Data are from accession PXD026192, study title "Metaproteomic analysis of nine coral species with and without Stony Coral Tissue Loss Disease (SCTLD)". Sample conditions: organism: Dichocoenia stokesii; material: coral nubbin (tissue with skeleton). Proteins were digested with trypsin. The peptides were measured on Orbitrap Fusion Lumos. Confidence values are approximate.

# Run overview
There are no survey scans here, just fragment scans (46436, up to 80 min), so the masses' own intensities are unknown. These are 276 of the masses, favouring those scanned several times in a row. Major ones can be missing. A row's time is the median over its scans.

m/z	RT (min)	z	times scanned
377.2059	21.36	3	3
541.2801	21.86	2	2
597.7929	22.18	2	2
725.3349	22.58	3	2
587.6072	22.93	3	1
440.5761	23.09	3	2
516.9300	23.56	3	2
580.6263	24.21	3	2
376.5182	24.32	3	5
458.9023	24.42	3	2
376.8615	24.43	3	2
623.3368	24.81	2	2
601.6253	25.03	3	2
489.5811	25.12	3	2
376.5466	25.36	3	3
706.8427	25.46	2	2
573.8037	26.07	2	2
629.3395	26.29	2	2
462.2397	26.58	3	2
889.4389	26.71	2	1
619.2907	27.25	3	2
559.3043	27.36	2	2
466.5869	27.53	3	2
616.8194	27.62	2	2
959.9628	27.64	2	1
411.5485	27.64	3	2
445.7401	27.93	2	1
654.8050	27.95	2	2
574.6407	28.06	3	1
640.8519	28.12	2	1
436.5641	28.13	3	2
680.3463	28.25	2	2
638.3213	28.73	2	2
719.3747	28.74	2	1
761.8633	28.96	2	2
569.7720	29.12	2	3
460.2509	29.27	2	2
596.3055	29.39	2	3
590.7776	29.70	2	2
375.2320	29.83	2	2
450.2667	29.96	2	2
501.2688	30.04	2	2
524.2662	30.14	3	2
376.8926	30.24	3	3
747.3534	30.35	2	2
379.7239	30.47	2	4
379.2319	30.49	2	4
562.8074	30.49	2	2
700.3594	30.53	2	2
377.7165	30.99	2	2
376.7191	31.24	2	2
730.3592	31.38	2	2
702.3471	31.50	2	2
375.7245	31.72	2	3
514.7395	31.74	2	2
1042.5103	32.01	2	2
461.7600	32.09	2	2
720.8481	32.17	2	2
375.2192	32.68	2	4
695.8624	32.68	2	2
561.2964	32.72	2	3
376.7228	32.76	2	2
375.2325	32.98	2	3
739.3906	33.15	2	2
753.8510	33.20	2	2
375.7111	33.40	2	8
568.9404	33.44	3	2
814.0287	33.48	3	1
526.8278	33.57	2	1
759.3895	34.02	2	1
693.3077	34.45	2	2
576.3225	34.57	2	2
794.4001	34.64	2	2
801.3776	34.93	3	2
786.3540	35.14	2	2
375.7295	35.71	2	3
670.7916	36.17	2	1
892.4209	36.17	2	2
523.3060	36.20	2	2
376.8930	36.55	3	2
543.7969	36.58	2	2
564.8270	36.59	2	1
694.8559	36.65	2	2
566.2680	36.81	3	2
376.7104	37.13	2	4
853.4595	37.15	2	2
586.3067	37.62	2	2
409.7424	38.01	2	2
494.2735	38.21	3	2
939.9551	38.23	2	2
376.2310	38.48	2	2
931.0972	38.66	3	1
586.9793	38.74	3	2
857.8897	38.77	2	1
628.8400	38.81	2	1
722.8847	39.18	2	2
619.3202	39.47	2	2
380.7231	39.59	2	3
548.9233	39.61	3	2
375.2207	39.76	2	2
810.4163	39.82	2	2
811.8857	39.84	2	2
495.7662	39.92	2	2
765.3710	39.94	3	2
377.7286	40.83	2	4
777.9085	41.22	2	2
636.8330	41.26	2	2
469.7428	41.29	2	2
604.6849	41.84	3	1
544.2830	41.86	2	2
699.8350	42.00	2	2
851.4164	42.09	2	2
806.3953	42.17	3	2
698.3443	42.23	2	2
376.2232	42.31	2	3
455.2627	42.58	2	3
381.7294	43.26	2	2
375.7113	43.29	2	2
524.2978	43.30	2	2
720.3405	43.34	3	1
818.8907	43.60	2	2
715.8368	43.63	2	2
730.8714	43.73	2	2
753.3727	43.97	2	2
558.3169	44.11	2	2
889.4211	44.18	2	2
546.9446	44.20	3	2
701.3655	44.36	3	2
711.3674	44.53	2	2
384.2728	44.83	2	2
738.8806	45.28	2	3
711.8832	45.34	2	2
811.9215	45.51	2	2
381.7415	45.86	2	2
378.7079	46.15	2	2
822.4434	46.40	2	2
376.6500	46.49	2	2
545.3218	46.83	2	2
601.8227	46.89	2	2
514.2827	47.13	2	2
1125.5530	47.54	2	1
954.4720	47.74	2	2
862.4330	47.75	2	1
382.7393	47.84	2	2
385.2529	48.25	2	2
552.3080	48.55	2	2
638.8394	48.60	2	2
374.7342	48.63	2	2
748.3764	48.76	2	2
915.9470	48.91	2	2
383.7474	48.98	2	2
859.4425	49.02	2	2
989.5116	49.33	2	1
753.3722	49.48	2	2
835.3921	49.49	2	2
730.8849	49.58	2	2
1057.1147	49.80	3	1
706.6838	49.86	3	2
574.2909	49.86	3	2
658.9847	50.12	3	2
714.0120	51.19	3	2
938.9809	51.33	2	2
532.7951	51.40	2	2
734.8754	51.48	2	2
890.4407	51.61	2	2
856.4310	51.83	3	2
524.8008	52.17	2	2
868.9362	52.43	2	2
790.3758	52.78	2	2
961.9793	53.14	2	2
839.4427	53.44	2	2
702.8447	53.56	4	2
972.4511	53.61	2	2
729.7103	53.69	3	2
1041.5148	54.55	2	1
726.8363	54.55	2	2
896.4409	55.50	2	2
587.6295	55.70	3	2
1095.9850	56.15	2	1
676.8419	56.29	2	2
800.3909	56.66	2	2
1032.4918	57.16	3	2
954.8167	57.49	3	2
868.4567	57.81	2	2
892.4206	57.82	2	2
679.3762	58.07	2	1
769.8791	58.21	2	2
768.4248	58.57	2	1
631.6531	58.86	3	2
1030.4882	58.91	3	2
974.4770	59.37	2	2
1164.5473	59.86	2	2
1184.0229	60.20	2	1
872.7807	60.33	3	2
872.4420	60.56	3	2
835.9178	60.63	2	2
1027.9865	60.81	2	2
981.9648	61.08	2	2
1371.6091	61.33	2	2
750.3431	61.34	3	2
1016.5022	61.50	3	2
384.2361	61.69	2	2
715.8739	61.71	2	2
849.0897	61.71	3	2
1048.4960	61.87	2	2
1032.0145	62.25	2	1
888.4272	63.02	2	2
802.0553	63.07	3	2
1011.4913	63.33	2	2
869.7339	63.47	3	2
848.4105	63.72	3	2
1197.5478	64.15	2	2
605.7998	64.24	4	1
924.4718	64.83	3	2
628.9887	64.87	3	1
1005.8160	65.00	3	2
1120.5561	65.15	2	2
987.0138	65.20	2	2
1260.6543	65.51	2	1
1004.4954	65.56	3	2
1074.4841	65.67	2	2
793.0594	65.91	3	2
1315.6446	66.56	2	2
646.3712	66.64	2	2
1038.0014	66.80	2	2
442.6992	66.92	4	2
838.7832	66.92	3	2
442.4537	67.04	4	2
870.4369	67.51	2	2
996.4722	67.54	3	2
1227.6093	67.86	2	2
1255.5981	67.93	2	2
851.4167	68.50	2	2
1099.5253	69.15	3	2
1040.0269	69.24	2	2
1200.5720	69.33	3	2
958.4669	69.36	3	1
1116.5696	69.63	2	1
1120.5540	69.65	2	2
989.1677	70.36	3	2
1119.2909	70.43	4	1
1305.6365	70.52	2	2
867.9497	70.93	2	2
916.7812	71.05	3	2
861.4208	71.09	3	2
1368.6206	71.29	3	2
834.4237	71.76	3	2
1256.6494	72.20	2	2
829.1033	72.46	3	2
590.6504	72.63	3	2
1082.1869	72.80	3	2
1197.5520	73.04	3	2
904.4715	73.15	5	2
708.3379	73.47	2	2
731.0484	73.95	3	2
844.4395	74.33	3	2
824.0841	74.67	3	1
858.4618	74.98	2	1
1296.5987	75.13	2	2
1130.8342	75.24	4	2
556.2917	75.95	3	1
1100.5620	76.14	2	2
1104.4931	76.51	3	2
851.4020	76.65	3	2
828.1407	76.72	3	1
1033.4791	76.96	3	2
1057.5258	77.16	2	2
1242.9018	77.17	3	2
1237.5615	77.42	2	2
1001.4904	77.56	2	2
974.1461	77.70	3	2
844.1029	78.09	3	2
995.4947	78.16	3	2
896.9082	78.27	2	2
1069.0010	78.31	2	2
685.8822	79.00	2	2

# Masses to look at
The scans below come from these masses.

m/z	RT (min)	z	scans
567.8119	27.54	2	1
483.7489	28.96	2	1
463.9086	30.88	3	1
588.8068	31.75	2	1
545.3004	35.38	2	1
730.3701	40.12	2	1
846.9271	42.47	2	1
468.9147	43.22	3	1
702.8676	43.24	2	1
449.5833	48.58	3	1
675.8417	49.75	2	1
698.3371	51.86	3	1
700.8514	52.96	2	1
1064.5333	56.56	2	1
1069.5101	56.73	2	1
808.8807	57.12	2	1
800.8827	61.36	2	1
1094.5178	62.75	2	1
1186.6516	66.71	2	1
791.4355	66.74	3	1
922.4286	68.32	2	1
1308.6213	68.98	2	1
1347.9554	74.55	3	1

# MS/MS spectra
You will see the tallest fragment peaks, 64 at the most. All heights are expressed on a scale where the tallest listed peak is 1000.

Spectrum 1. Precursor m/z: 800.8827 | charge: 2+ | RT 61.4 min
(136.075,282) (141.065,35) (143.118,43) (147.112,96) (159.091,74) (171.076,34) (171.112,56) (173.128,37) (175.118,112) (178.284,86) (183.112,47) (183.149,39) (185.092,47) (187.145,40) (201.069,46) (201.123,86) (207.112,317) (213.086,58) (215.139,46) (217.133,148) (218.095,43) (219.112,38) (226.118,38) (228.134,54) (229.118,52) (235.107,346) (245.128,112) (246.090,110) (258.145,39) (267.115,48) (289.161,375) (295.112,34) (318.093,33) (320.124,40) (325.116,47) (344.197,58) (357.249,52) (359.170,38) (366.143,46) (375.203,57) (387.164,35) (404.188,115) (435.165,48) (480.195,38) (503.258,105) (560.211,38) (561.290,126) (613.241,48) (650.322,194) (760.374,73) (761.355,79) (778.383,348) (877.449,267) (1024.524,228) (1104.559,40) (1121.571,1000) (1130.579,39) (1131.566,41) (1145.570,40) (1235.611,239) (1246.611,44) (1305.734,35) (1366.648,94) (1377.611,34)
Peak identities: y1+ (175.118), y3+ (289.161), y4+ (404.188), y5+ (503.258), y6+ (650.322), y7+ (778.383), y8+ (877.449), y9+ (1024.524), y10+ (1121.571), y10++ (561.290), y11+ (1235.611), y12+ (1366.648), b2+ (235.107), b3+ (366.143), b4+ (480.195), y4-NH3+ (387.164), y7-H2O+ (760.374), y7-NH3+ (761.355), y10-NH3+ (1104.559), b5-NH3+ (560.211), a2+ (207.112), internal PF-CO (217.133), internal MN-CO (218.095), internal VQ (228.134), internal PF (245.128), internal MN (246.090), internal YM-CO (267.115), internal YM (295.112), internal PFV (344.197), internal NPF (359.170), internal FVQ (375.203), Imm-Y (136.075)
Interpretation: AYMNPFVQFVDGGR (0.99)

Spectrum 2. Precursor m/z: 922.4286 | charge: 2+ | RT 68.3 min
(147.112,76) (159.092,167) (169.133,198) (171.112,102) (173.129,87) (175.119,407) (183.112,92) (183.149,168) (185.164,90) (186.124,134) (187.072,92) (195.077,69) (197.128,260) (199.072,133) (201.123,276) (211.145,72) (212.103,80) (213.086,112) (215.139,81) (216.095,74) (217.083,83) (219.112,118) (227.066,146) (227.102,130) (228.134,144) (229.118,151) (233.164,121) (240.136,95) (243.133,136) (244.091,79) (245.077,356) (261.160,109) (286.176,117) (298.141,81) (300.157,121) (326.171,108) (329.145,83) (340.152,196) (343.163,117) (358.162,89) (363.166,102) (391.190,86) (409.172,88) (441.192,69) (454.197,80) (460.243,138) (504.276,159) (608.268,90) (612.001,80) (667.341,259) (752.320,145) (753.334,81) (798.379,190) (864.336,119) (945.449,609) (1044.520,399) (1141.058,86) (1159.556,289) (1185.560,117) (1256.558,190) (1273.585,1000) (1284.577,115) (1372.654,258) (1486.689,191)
Peak identities: y1+ (175.119), y3+ (391.190), y4+ (504.276), y5+ (667.341), y6+ (798.379), y7+ (945.449), y8+ (1044.520), y10+ (1273.585), y11+ (1372.654), y12+ (1486.689), b2+ (245.077), b3+ (358.162), y10-NH3+ (1256.558), b2-H2O+ (227.066), b3-H2O+ (340.152), b4-H2O+ (454.197), a2+ (217.083), internal LS-CO (173.129), internal LS-H2O (183.112), internal LS (201.123), internal LN (228.134), internal DL (229.118), internal VND (329.145), internal DLN (343.163)
Interpretation: EDLNVNDVFMYLSER (0.99)

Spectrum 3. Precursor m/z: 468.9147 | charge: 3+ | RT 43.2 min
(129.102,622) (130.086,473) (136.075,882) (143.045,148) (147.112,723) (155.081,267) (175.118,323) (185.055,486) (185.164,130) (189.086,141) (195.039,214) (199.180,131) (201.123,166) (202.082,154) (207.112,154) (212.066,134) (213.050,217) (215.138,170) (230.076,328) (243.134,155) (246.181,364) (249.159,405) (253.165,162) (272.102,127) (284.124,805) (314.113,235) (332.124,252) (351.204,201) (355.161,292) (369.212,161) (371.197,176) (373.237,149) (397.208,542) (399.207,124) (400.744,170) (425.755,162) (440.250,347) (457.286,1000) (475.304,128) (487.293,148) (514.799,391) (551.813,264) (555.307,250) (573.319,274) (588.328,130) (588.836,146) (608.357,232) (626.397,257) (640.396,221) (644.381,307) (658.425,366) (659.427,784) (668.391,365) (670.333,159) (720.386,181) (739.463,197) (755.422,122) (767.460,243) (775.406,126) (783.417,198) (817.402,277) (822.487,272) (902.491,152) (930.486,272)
Peak identities: y1+ (147.112), y2+ (246.181), y6+ (644.381), y7++ (400.744), y8++ (457.286), y9++ (514.799), y10++ (588.328), b2+ (230.076), y1-H2O+ (129.102), y1-NH3+ (130.086), b2-H2O+ (212.066), b2-NH3+ (213.050), a2+ (202.082), internal PGMI (399.207)
Interpretation: DNFDLRPGMIVK (0.99)

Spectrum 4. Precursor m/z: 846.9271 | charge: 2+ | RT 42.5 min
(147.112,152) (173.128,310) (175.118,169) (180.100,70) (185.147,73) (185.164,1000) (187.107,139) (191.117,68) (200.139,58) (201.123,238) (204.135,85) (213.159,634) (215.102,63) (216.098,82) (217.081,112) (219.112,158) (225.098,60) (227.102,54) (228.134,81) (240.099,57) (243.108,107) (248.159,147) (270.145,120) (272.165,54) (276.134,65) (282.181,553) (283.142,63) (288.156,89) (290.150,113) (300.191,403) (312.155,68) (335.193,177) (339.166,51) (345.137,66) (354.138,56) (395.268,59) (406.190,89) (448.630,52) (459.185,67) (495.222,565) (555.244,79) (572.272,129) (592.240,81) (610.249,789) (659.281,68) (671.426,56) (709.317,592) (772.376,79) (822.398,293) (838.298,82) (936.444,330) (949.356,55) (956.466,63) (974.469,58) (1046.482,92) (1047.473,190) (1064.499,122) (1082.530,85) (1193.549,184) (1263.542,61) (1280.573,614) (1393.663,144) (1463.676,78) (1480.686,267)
Peak identities: y1+ (147.112), y2+ (248.159), y3+ (335.193), y4+ (495.222), y5+ (610.249), y6+ (709.317), y7+ (822.398), y8+ (936.444), y9+ (1064.499), y10+ (1193.549), y11+ (1280.573), y12+ (1393.663), y13+ (1480.686), b2+ (213.159), b3+ (300.191), y5-H2O+ (592.240), y9-H2O+ (1046.482), y9-NH3+ (1047.473), y11-NH3+ (1263.542), y13-NH3+ (1463.676), b3-H2O+ (282.181), b4-H2O+ (395.268), a2+ (185.164), internal SL-CO (173.128), internal VS (187.107), internal NL-CO (200.139), internal SL (201.123), internal VD (215.102), internal SE (217.081), internal NL (228.134), internal QN (243.108), internal SLS-H2O (270.145), internal SLS (288.156), internal SEQ (345.137), internal SEQN (459.185)
Interpretation: LVSLSEQNLVDC(cam)STK (0.99)

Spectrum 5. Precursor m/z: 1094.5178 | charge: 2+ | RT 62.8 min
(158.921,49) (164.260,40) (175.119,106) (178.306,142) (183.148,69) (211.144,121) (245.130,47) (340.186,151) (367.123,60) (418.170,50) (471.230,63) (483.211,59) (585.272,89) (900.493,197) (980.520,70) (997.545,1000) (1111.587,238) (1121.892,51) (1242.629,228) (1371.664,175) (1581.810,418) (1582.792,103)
Peak identities: none
Interpretation: not identified

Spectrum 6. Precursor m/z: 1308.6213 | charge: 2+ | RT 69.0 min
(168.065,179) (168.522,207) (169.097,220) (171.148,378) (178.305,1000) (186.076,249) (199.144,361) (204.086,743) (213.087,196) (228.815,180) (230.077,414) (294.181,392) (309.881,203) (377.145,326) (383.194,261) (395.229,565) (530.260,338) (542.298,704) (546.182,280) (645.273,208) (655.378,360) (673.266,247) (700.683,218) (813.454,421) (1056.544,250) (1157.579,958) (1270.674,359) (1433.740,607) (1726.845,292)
Peak identities: y2+ (294.181), y3+ (395.229), y4+ (542.298), y5+ (655.378), y7+ (813.454), y9+ (1056.544), y10+ (1157.579), y11+ (1270.674), y12+ (1433.740), b2+ (199.144), a2+ (171.148), internal DN (230.077), internal DNF (377.145)
Interpretation: VVDNFDAEYEYITNEGTLFTFK isolated at M+1 (0.90)

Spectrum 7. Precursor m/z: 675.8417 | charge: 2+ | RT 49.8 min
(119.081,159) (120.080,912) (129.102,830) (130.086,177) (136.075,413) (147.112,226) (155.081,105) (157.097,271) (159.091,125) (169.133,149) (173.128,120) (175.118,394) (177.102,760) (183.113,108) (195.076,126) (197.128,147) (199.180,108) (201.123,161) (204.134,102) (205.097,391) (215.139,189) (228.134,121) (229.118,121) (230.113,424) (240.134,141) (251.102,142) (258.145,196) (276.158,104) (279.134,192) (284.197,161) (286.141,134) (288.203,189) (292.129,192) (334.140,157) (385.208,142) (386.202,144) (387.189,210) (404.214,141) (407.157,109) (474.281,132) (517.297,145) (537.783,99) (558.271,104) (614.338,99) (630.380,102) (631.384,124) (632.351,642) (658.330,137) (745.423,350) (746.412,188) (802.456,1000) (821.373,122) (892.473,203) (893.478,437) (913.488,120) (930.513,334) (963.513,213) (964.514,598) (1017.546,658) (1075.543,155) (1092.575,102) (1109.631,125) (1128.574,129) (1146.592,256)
Peak identities: y1+ (175.118), y2+ (288.203), y3+ (474.281), y5+ (632.351), y7+ (802.456), y8+ (930.513), y9+ (1017.546), y10+ (1146.592), b2+ (205.097), b3+ (334.140), y5-H2O+ (614.338), y8-NH3+ (913.488), y10-H2O+ (1128.574), a2+ (177.102), internal GLG (228.134), internal SQGL (386.202), Imm-F (120.080), Imm-W (159.091)
Interpretation: GFESQGLGTWIR (0.99)

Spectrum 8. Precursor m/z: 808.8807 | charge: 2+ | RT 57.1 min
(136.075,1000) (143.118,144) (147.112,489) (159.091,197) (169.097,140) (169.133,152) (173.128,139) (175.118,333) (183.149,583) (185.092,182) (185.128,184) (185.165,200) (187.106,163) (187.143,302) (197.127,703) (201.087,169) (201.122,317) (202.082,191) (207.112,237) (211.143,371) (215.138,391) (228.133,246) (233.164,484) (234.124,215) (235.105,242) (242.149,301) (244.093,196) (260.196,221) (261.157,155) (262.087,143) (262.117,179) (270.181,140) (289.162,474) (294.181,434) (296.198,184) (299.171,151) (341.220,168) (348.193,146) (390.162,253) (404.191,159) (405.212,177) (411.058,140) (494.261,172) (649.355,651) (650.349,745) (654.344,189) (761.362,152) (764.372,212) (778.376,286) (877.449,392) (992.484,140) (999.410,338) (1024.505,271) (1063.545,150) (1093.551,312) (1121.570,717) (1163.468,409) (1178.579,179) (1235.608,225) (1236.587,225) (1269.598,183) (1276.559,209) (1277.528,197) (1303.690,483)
Relative to scan 1, the neutral mass is about 16.00 Da heavier. The peaks in common include that scan's y1+, y3+, y4+, y7+, y8+, y9+, y10+ and y11+.
Peak identities: y1+ (175.118), y3+ (289.162), y4+ (404.191), y7+ (778.376), y8+ (877.449), y9+ (1024.505), y10+ (1121.570), y11+ (1235.608), b2+ (235.105), y7-NH3+ (761.362), a2+ (207.112), Imm-Y (136.075)
Interpretation: AYM(ox)NPFVQFVDGGR (0.99)

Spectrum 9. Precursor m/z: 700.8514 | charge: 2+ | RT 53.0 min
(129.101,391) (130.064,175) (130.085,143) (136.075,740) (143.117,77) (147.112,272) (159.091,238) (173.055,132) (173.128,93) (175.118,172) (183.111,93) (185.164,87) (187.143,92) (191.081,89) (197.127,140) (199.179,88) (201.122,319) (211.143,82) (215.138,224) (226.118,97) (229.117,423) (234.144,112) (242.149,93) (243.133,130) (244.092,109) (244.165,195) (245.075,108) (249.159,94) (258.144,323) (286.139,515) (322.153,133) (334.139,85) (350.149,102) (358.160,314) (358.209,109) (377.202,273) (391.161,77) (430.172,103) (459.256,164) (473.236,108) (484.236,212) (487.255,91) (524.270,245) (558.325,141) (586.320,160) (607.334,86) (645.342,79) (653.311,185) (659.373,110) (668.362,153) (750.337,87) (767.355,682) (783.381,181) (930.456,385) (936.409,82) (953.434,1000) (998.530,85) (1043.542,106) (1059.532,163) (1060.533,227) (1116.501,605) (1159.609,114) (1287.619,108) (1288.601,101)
Peak identities: y1+ (147.112), y2+ (234.144), y4+ (484.236), y6+ (668.362), y7+ (783.381), y8+ (930.456), y9+ (1043.542), y11+ (1287.619), b2+ (229.117), b3+ (358.160), y1-H2O+ (129.101), y1-NH3+ (130.085), a2+ (201.122), internal FDA (334.139), Imm-Y (136.075)
Interpretation: IDEIFDAISYSK (0.99)

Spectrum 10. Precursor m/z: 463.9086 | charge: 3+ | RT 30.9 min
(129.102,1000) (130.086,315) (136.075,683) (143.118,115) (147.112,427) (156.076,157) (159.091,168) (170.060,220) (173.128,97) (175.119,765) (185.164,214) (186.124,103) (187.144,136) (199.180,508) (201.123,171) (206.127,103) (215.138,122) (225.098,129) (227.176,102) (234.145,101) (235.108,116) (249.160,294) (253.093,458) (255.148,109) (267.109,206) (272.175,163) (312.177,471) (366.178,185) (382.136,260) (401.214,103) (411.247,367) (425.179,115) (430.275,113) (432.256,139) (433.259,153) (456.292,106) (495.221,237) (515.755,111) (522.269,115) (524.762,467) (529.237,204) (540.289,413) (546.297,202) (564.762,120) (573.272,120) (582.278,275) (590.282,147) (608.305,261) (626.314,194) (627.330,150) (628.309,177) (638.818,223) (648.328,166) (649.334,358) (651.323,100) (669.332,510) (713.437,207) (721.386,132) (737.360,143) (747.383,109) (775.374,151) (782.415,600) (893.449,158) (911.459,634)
Peak identities: y1+ (175.119), y2+ (312.177), y3+ (411.247), y3++ (206.127), y4+ (540.289), y5+ (669.332), y6+ (782.415), y7+ (911.459), y8++ (524.762), y9++ (582.278), y10++ (638.818), b2+ (227.176), b5+ (608.305), b6+ (721.386), y5-H2O+ (651.323), y7-H2O+ (893.449), y8-H2O++ (515.755), y9-H2O++ (573.272), a2+ (199.180), internal DH-CO (225.098), internal DH (253.093), internal HE (267.109), internal LDH (366.178), internal DHE (382.136), internal LDHE (495.221)
Interpretation: LLDHELEEVHR (0.99)

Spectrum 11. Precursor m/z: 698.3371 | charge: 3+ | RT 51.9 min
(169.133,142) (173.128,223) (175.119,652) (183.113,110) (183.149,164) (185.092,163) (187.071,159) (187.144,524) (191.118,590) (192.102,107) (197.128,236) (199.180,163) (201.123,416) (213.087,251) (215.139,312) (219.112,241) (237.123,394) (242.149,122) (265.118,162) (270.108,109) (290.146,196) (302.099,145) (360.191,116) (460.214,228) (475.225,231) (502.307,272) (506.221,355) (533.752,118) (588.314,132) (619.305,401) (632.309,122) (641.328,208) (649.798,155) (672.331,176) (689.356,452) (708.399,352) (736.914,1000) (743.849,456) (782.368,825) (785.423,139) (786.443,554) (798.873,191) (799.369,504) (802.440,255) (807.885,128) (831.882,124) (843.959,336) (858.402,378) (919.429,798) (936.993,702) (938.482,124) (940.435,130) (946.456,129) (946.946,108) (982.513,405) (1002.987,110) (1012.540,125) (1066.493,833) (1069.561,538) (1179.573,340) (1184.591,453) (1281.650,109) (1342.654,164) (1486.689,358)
Peak identities: y1+ (175.119), y2+ (290.146), y4+ (506.221), y5+ (619.305), y6+ (782.368), y7+ (919.429), y7++ (460.214), y8+ (1066.493), y8++ (533.752), y9+ (1179.573), y10+ (1342.654), y12+ (1486.689), y12++ (743.849), y13++ (807.885), y14++ (858.402), b2+ (215.139), y13-H2O++ (798.873), y13-NH3++ (799.369), b2-H2O+ (197.128), b3-H2O+ (360.191), a2+ (187.144), internal IS-CO (173.128), internal IS-H2O (183.113), internal IS (201.123), internal TY-CO (237.123), internal TY (265.118)
Interpretation: LTYTQGSYLFHYISEDR (0.99)

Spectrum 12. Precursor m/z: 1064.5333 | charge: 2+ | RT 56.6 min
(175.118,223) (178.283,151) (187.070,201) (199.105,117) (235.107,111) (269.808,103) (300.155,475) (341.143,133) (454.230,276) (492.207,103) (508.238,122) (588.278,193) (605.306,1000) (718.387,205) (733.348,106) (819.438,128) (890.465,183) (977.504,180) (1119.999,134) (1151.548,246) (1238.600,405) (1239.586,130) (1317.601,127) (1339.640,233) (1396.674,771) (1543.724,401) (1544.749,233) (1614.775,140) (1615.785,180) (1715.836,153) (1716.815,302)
Peak identities: y1+ (175.118), y5+ (605.306), y6+ (718.387), y7+ (819.438), y13+ (1339.640), y14+ (1396.674), y15+ (1543.724), y16+ (1614.775), y17+ (1715.836), b2+ (187.070), b3+ (300.155), b9+ (890.465), b10+ (977.504), b12+ (1151.548), b13+ (1238.600), y5-NH3+ (588.278), internal PT (199.105), y16+ isotope (1615.785)
Interpretation: DAIITAFGTSSSSATLPTTMR (0.99)

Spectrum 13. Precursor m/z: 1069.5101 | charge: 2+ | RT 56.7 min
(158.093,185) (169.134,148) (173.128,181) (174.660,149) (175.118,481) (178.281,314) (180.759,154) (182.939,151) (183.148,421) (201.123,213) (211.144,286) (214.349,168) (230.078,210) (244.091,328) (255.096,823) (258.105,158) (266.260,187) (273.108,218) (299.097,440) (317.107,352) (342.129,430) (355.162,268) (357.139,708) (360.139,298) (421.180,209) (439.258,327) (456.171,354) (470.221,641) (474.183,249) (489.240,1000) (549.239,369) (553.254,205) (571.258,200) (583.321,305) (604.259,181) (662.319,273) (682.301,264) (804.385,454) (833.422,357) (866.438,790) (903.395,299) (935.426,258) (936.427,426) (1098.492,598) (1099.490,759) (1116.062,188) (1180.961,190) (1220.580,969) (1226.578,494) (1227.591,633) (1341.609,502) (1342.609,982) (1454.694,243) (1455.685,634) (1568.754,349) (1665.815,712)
Peak identities: y1+ (175.118), y4+ (489.240), y7+ (804.385), y8+ (935.426), y9+ (1098.492), y10+ (1226.578), y11+ (1341.609), y12+ (1454.694), b2+ (273.108), b3+ (360.139), b4+ (474.183), y1-NH3+ (158.093), b2-H2O+ (255.096), b3-H2O+ (342.129), b4-H2O+ (456.171), internal PLLD (439.258), y9+ isotope (1099.490), y10+ isotope (1227.591)
Interpretation: (ac)-TESNPLLDKYMSLDQGER (0.99)

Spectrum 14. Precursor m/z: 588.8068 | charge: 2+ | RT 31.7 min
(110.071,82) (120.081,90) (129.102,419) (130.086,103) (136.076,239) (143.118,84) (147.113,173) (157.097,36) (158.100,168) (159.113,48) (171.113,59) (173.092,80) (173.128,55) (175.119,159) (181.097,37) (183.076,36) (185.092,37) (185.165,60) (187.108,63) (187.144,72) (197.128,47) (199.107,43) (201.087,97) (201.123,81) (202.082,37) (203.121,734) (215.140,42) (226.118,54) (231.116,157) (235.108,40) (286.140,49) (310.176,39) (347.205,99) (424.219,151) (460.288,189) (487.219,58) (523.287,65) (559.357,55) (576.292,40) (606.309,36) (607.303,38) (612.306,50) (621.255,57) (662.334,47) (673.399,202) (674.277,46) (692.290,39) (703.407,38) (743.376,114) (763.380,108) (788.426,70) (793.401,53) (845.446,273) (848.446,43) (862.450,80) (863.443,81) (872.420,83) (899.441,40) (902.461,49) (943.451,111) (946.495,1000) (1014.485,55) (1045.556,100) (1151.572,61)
Peak identities: y1+ (175.119), y3+ (347.205), y4+ (460.288), y5+ (559.357), y6+ (673.399), y7+ (788.426), y8+ (845.446), y9+ (946.495), y10+ (1045.556), y10++ (523.287), b2+ (231.116), a2+ (203.121), internal TA (173.092), internal VT-CO (173.128), internal IT-CO (187.144), internal IT-H2O (197.128), internal VT (201.123), internal IT (215.140)
Interpretation: MVTGDNVITAR (0.99)

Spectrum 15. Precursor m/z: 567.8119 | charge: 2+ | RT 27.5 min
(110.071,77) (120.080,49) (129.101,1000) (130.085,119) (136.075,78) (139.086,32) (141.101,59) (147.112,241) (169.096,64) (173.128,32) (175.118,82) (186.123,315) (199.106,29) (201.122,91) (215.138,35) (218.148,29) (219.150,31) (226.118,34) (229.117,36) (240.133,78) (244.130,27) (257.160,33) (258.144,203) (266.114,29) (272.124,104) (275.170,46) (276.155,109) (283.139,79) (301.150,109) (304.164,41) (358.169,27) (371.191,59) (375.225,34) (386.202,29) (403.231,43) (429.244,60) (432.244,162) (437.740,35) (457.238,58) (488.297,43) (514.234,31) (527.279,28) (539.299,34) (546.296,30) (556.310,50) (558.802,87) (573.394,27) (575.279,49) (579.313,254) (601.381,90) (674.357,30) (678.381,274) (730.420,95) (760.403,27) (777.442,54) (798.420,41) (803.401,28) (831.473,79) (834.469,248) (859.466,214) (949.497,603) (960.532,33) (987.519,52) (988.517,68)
Peak identities: y1+ (147.112), y2+ (276.155), y3+ (375.225), y4+ (432.244), y5+ (579.313), y6+ (678.381), y7+ (777.442), y8+ (834.469), y9+ (949.497), y10++ (539.299), b2+ (186.123), b3+ (301.150), b4+ (358.169), b5+ (457.238), b6+ (556.310), b8+ (760.403), b9+ (859.466), b10+ (988.517), y1-H2O+ (129.101), y1-NH3+ (130.085), y2-H2O+ (258.144), b2-NH3+ (169.096), b3-H2O+ (283.139), a5+ (429.244), a9+ (831.473), precursor-H2O++ (558.802), internal VE-CO (201.122), internal VE (229.117), internal KD (244.130), internal DGV (272.124), internal VFG (304.164), internal DGVV (371.191), internal GVVF (403.231), Imm-F (120.080)
Interpretation: GKDGVVFGVEK (0.99)

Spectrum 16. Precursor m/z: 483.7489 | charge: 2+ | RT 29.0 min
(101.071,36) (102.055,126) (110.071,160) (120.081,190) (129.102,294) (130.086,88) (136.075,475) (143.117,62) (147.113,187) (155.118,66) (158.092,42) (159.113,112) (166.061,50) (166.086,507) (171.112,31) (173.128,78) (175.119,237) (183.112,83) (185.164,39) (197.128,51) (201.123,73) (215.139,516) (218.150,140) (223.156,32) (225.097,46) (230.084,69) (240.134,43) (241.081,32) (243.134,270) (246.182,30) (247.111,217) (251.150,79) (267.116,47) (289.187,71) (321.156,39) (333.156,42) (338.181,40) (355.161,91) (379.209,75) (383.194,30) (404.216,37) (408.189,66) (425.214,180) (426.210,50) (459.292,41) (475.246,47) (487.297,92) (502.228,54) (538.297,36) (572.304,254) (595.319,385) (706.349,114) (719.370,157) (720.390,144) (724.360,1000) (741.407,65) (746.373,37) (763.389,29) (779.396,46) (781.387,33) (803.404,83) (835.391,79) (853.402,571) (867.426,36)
Peak identities: y1+ (175.119), y2+ (338.181), y3+ (425.214), y4+ (538.297), y5+ (595.319), y6+ (724.360), y7+ (853.402), b2+ (243.134), y1-NH3+ (158.092), y2-NH3+ (321.156), y3-NH3+ (408.189), y6-H2O+ (706.349), y7-H2O+ (835.391), a2+ (215.139), internal GL-CO (143.117), internal GL (171.112), internal LS-CO (173.128), internal LS-H2O (183.112), internal LS (201.123), Imm-E (102.055), Imm-Y (136.075)
Interpretation: IEEGLSYR (0.99)

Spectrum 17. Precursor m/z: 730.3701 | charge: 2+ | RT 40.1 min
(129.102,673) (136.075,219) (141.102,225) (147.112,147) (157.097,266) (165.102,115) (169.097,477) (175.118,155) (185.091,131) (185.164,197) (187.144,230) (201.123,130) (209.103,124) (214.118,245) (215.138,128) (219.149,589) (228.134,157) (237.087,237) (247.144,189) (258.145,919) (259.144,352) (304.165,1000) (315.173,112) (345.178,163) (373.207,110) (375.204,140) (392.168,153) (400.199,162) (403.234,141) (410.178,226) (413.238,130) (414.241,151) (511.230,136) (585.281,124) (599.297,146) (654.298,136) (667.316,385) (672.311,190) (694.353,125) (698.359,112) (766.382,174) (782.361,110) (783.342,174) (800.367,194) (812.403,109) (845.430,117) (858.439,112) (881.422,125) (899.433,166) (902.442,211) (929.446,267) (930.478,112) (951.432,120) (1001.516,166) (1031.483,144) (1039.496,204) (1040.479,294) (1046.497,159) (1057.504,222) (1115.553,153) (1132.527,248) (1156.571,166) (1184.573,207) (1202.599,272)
Peak identities: y3+ (258.145), y4+ (345.178), y7+ (667.316), y8+ (766.382), y9+ (929.446), y10+ (1057.504), y11+ (1156.571), b2+ (157.097), b3+ (304.165), b4+ (403.234), b6+ (694.353), b8+ (930.478), b9+ (1001.516), b10+ (1115.553), b11+ (1202.599), y10-H2O+ (1039.496), y10-NH3+ (1040.479), b11-H2O+ (1184.573), a2+ (129.102), internal PA-CO (141.102), internal PA (169.097), internal SP (185.091), internal HA (209.103), internal VF-CO (219.149), internal VQ (228.134), internal VF (247.144), internal FVQ (375.204), internal YVH (400.199), internal HANS (410.178), Imm-Y (136.075)
Interpretation: GVFVQYVHANSPAA (0.99)

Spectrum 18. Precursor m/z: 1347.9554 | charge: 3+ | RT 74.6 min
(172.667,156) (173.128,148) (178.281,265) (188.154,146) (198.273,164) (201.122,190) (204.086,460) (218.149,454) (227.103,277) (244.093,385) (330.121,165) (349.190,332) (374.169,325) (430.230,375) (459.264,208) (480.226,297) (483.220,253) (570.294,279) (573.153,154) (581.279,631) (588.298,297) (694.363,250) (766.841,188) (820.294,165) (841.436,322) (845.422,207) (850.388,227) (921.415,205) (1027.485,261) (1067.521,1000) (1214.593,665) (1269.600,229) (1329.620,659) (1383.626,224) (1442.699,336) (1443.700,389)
Peak identities: y2+ (218.149), y3+ (349.190), y4+ (480.226), y5+ (581.279), y6+ (694.363), y7+ (841.436), y9+ (1067.521), y10+ (1214.593), y11+ (1329.620), y12+ (1442.699), b2+ (201.122), b10+ (1027.485), b13+ (1383.626), b5-NH3+ (483.220), a2+ (173.128), internal PE (227.103), internal QD (244.093), internal FPE (374.169), internal PEFLT (588.298), y12+ isotope (1443.700)
Interpretation: SLGQNPTEAELQDMINEVDADGNGTIDFPEFLTMMAK (0.90)

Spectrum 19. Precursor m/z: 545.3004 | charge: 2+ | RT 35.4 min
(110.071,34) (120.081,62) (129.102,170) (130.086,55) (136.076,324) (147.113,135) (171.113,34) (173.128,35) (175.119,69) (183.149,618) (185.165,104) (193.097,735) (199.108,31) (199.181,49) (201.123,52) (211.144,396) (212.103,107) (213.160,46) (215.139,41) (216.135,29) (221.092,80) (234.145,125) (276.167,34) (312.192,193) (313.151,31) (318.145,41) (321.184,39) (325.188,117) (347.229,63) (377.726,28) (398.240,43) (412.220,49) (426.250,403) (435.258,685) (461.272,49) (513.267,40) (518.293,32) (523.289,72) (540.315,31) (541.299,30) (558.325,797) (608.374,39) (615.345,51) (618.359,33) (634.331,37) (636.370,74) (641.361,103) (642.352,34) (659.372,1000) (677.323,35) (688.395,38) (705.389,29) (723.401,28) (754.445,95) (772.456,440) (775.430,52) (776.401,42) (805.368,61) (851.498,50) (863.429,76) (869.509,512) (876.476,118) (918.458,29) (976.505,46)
Peak identities: y1+ (147.113), y2+ (234.145), y3+ (347.229), y4+ (461.272), y5+ (558.325), y6+ (659.372), y7+ (772.456), y8+ (869.509), y8++ (435.258), b2+ (221.092), b3+ (318.145), y1-H2O+ (129.102), y1-NH3+ (130.086), y2-H2O+ (216.135), y5-H2O+ (540.315), y5-NH3+ (541.299), y6-H2O+ (641.361), y6-NH3+ (642.352), y6-H2O++ (321.184), y7-H2O+ (754.445), y7-H2O++ (377.726), y8-H2O+ (851.498), y8-H2O++ (426.250), a2+ (193.097), internal TP-CO (171.113), internal LS-CO (173.128), internal PL-CO (183.149), internal TP (199.108), internal LS (201.123), internal PL (211.144), internal PN (212.103), internal LT (215.139), internal PLT (312.192), internal TPN (313.151), internal PNL (325.188), internal PNLS (412.220), internal PLTPN (523.289), internal PLTPNL (636.370), Imm-Y (136.076)
Interpretation: GYPLTPNLSK (0.99)

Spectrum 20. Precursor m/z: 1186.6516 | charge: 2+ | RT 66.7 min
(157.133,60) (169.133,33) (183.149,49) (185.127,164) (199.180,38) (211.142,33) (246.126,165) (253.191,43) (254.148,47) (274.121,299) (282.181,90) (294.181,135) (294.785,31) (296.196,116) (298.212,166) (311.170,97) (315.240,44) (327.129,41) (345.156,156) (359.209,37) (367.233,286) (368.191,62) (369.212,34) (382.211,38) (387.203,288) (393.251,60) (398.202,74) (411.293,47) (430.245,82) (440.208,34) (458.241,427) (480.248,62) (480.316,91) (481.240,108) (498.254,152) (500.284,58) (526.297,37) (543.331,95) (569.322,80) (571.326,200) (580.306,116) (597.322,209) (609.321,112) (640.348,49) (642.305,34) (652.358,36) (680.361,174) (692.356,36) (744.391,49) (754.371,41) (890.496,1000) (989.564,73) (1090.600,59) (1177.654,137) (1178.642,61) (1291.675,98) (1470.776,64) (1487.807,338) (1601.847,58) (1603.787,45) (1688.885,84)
Peak identities: y2+ (294.181), y3+ (393.251), y5+ (609.321), y6+ (680.361), y8+ (890.496), y9+ (989.564), y10+ (1090.600), y11+ (1177.654), y12+ (1291.675), y14+ (1487.807), y15+ (1601.847), y16+ (1688.885), b2+ (185.127), b3+ (298.212), b4+ (458.241), b5+ (571.326), y14-NH3+ (1470.776), a2+ (157.133), a4+ (430.245), a5+ (543.331), internal PI-CO (183.149), internal PI (211.142), internal IC(cam)-CO (246.126), internal IC(cam) (274.121), internal PIA (282.181), internal NPV (311.170), internal PIAS (369.212), internal IIC(cam) (387.203), internal SNPV (398.202), internal PIASE (498.254), internal PIASEV (597.322)
Interpretation: AIIC(cam)IISNPVNSTVPIASEVFK (0.99)

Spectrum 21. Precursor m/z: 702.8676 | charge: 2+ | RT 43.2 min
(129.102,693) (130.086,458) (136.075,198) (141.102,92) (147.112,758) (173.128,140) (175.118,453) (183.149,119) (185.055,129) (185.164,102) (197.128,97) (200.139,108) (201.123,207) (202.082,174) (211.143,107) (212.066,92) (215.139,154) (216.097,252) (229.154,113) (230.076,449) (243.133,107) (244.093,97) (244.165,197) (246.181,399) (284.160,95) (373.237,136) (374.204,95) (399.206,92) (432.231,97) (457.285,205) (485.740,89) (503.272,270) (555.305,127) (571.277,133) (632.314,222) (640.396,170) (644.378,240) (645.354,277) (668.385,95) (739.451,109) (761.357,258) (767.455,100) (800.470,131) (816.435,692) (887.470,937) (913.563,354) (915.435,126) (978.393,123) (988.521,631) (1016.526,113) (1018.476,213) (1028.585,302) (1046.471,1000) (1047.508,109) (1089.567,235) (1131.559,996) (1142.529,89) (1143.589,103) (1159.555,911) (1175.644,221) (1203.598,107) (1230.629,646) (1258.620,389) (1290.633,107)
Same neutral mass as scan 3, in a different charge state and at about the same time. Recurring here: scan 3's b2+, y1+, y2+, y6+ and y8++.
Peak identities: y1+ (147.112), y2+ (246.181), y6+ (644.378), y8+ (913.563), y8++ (457.285), y9+ (1028.585), y11++ (645.354), b2+ (230.076), b6+ (761.357), b8+ (915.435), b9+ (1046.471), b10+ (1159.555), b11+ (1258.620), y1-H2O+ (129.102), y1-NH3+ (130.086), y2-NH3+ (229.154), b2-H2O+ (212.066), b10-NH3+ (1142.529), b10-H2O++ (571.277), a2+ (202.082), a9+ (1018.476), a10+ (1131.559), a11+ (1230.629), internal PGMI (399.206)
Interpretation: DNFDLRPGMIVK (0.99)

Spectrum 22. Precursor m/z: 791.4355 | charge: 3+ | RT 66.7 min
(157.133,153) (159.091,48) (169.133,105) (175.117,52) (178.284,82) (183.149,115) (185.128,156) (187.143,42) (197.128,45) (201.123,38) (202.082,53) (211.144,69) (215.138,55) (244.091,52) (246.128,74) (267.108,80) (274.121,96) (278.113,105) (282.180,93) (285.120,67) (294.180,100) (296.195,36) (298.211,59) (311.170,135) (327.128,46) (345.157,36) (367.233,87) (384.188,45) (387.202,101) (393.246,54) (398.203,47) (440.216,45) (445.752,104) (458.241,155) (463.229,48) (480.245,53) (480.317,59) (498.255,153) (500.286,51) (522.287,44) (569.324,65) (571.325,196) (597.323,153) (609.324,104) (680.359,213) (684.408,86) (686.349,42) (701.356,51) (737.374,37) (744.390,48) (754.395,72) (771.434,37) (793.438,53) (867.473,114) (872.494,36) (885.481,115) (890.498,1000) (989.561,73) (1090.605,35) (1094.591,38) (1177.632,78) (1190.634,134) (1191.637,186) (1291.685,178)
The same neutral mass as scan 20, in a different charge state and at about the same time. Shared peaks include that scan's y3+, y5+, y6+, y8+, y9+, y10+, y11+ and y12+.
Peak identities: y2+ (294.180), y3+ (393.246), y3++ (197.128), y4+ (522.287), y5+ (609.324), y6+ (680.359), y7+ (793.438), y8+ (890.498), y8++ (445.752), y9+ (989.561), y10+ (1090.605), y11+ (1177.632), y12+ (1291.685), y20++ (1094.591), b2+ (185.128), b3+ (298.211), b4+ (458.241), b5+ (571.325), b6+ (684.408), b7+ (771.434), b8+ (885.481), b8-H2O+ (867.473), a2+ (157.133), internal PI-CO (183.149), internal IS (201.123), internal SN (202.082), internal PI (211.144), internal IC(cam)-CO (246.128), internal IC(cam) (274.121), internal PIA (282.180), internal NPV (311.170), internal IIC(cam) (387.202), internal SNPV (398.203), internal PIASE (498.255), internal IIC(cam)I (500.286), internal PIASEV (597.323)
Interpretation: AIIC(cam)IISNPVNSTVPIASEVFK (0.99)

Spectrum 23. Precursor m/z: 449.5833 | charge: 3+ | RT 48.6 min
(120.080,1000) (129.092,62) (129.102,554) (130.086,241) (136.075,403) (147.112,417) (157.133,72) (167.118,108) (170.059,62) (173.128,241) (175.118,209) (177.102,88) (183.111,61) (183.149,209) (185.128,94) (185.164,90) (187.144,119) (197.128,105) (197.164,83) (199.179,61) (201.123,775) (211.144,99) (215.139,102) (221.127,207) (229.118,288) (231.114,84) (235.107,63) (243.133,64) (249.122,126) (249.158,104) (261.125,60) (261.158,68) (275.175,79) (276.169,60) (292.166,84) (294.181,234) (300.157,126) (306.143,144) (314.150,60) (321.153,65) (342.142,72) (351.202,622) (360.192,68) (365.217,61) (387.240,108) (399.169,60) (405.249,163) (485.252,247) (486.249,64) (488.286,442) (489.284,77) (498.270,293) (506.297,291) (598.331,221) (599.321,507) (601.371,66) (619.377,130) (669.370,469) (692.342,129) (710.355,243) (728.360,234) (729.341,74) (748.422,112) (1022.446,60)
Peak identities: y1+ (147.112), y2+ (294.181), y3+ (351.202), y4+ (498.270), y5+ (599.321), y6+ (728.360), b2+ (292.166), b3+ (405.249), b4+ (506.297), b5+ (619.377), b6+ (748.422), y1-H2O+ (129.102), y1-NH3+ (130.086), y2-H2O+ (276.169), y6-H2O+ (710.355), b3-H2O+ (387.240), b4-H2O+ (488.286), b5-H2O+ (601.371), internal LT-CO (187.144), internal LT-H2O (197.128), internal LT (215.139), internal TF-CO (221.127), internal TF-H2O (231.114), internal LE (243.133), internal TF (249.122), internal TFG (306.143), Imm-F (120.080), Imm-Y (136.075)
Interpretation: KYLTLETFGFK (0.99)

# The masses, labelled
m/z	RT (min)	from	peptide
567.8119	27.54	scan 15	GKDGVVFGVEK
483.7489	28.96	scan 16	IEEGLSYR
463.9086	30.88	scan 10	LLDHELEEVHR
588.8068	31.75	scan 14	MVTGDNVITAR
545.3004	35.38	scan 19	GYPLTPNLSK
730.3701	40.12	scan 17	GVFVQYVHANSPAA
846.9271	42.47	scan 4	LVSLSEQNLVDC(cam)STK
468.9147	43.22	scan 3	DNFDLRPGMIVK
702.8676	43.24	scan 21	DNFDLRPGMIVK
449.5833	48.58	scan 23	KYLTLETFGFK
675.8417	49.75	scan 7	GFESQGLGTWIR
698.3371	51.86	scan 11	LTYTQGSYLFHYISEDR
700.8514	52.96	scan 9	IDEIFDAISYSK
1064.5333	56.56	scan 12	DAIITAFGTSSSSATLPTTMR
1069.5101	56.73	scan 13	(ac)-TESNPLLDKYMSLDQGER
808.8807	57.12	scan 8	AYM(ox)NPFVQFVDGGR
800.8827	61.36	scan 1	AYMNPFVQFVDGGR
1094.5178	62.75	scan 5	not assigned
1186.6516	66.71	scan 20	AIIC(cam)IISNPVNSTVPIASEVFK
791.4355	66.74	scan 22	AIIC(cam)IISNPVNSTVPIASEVFK
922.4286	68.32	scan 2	EDLNVNDVFMYLSER
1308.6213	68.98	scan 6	VVDNFDAEYEYITNEGTLFTFK isolated at M+1
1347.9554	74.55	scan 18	SLGQNPTEAELQDMINEVDADGNGTIDFPEFLTMMAK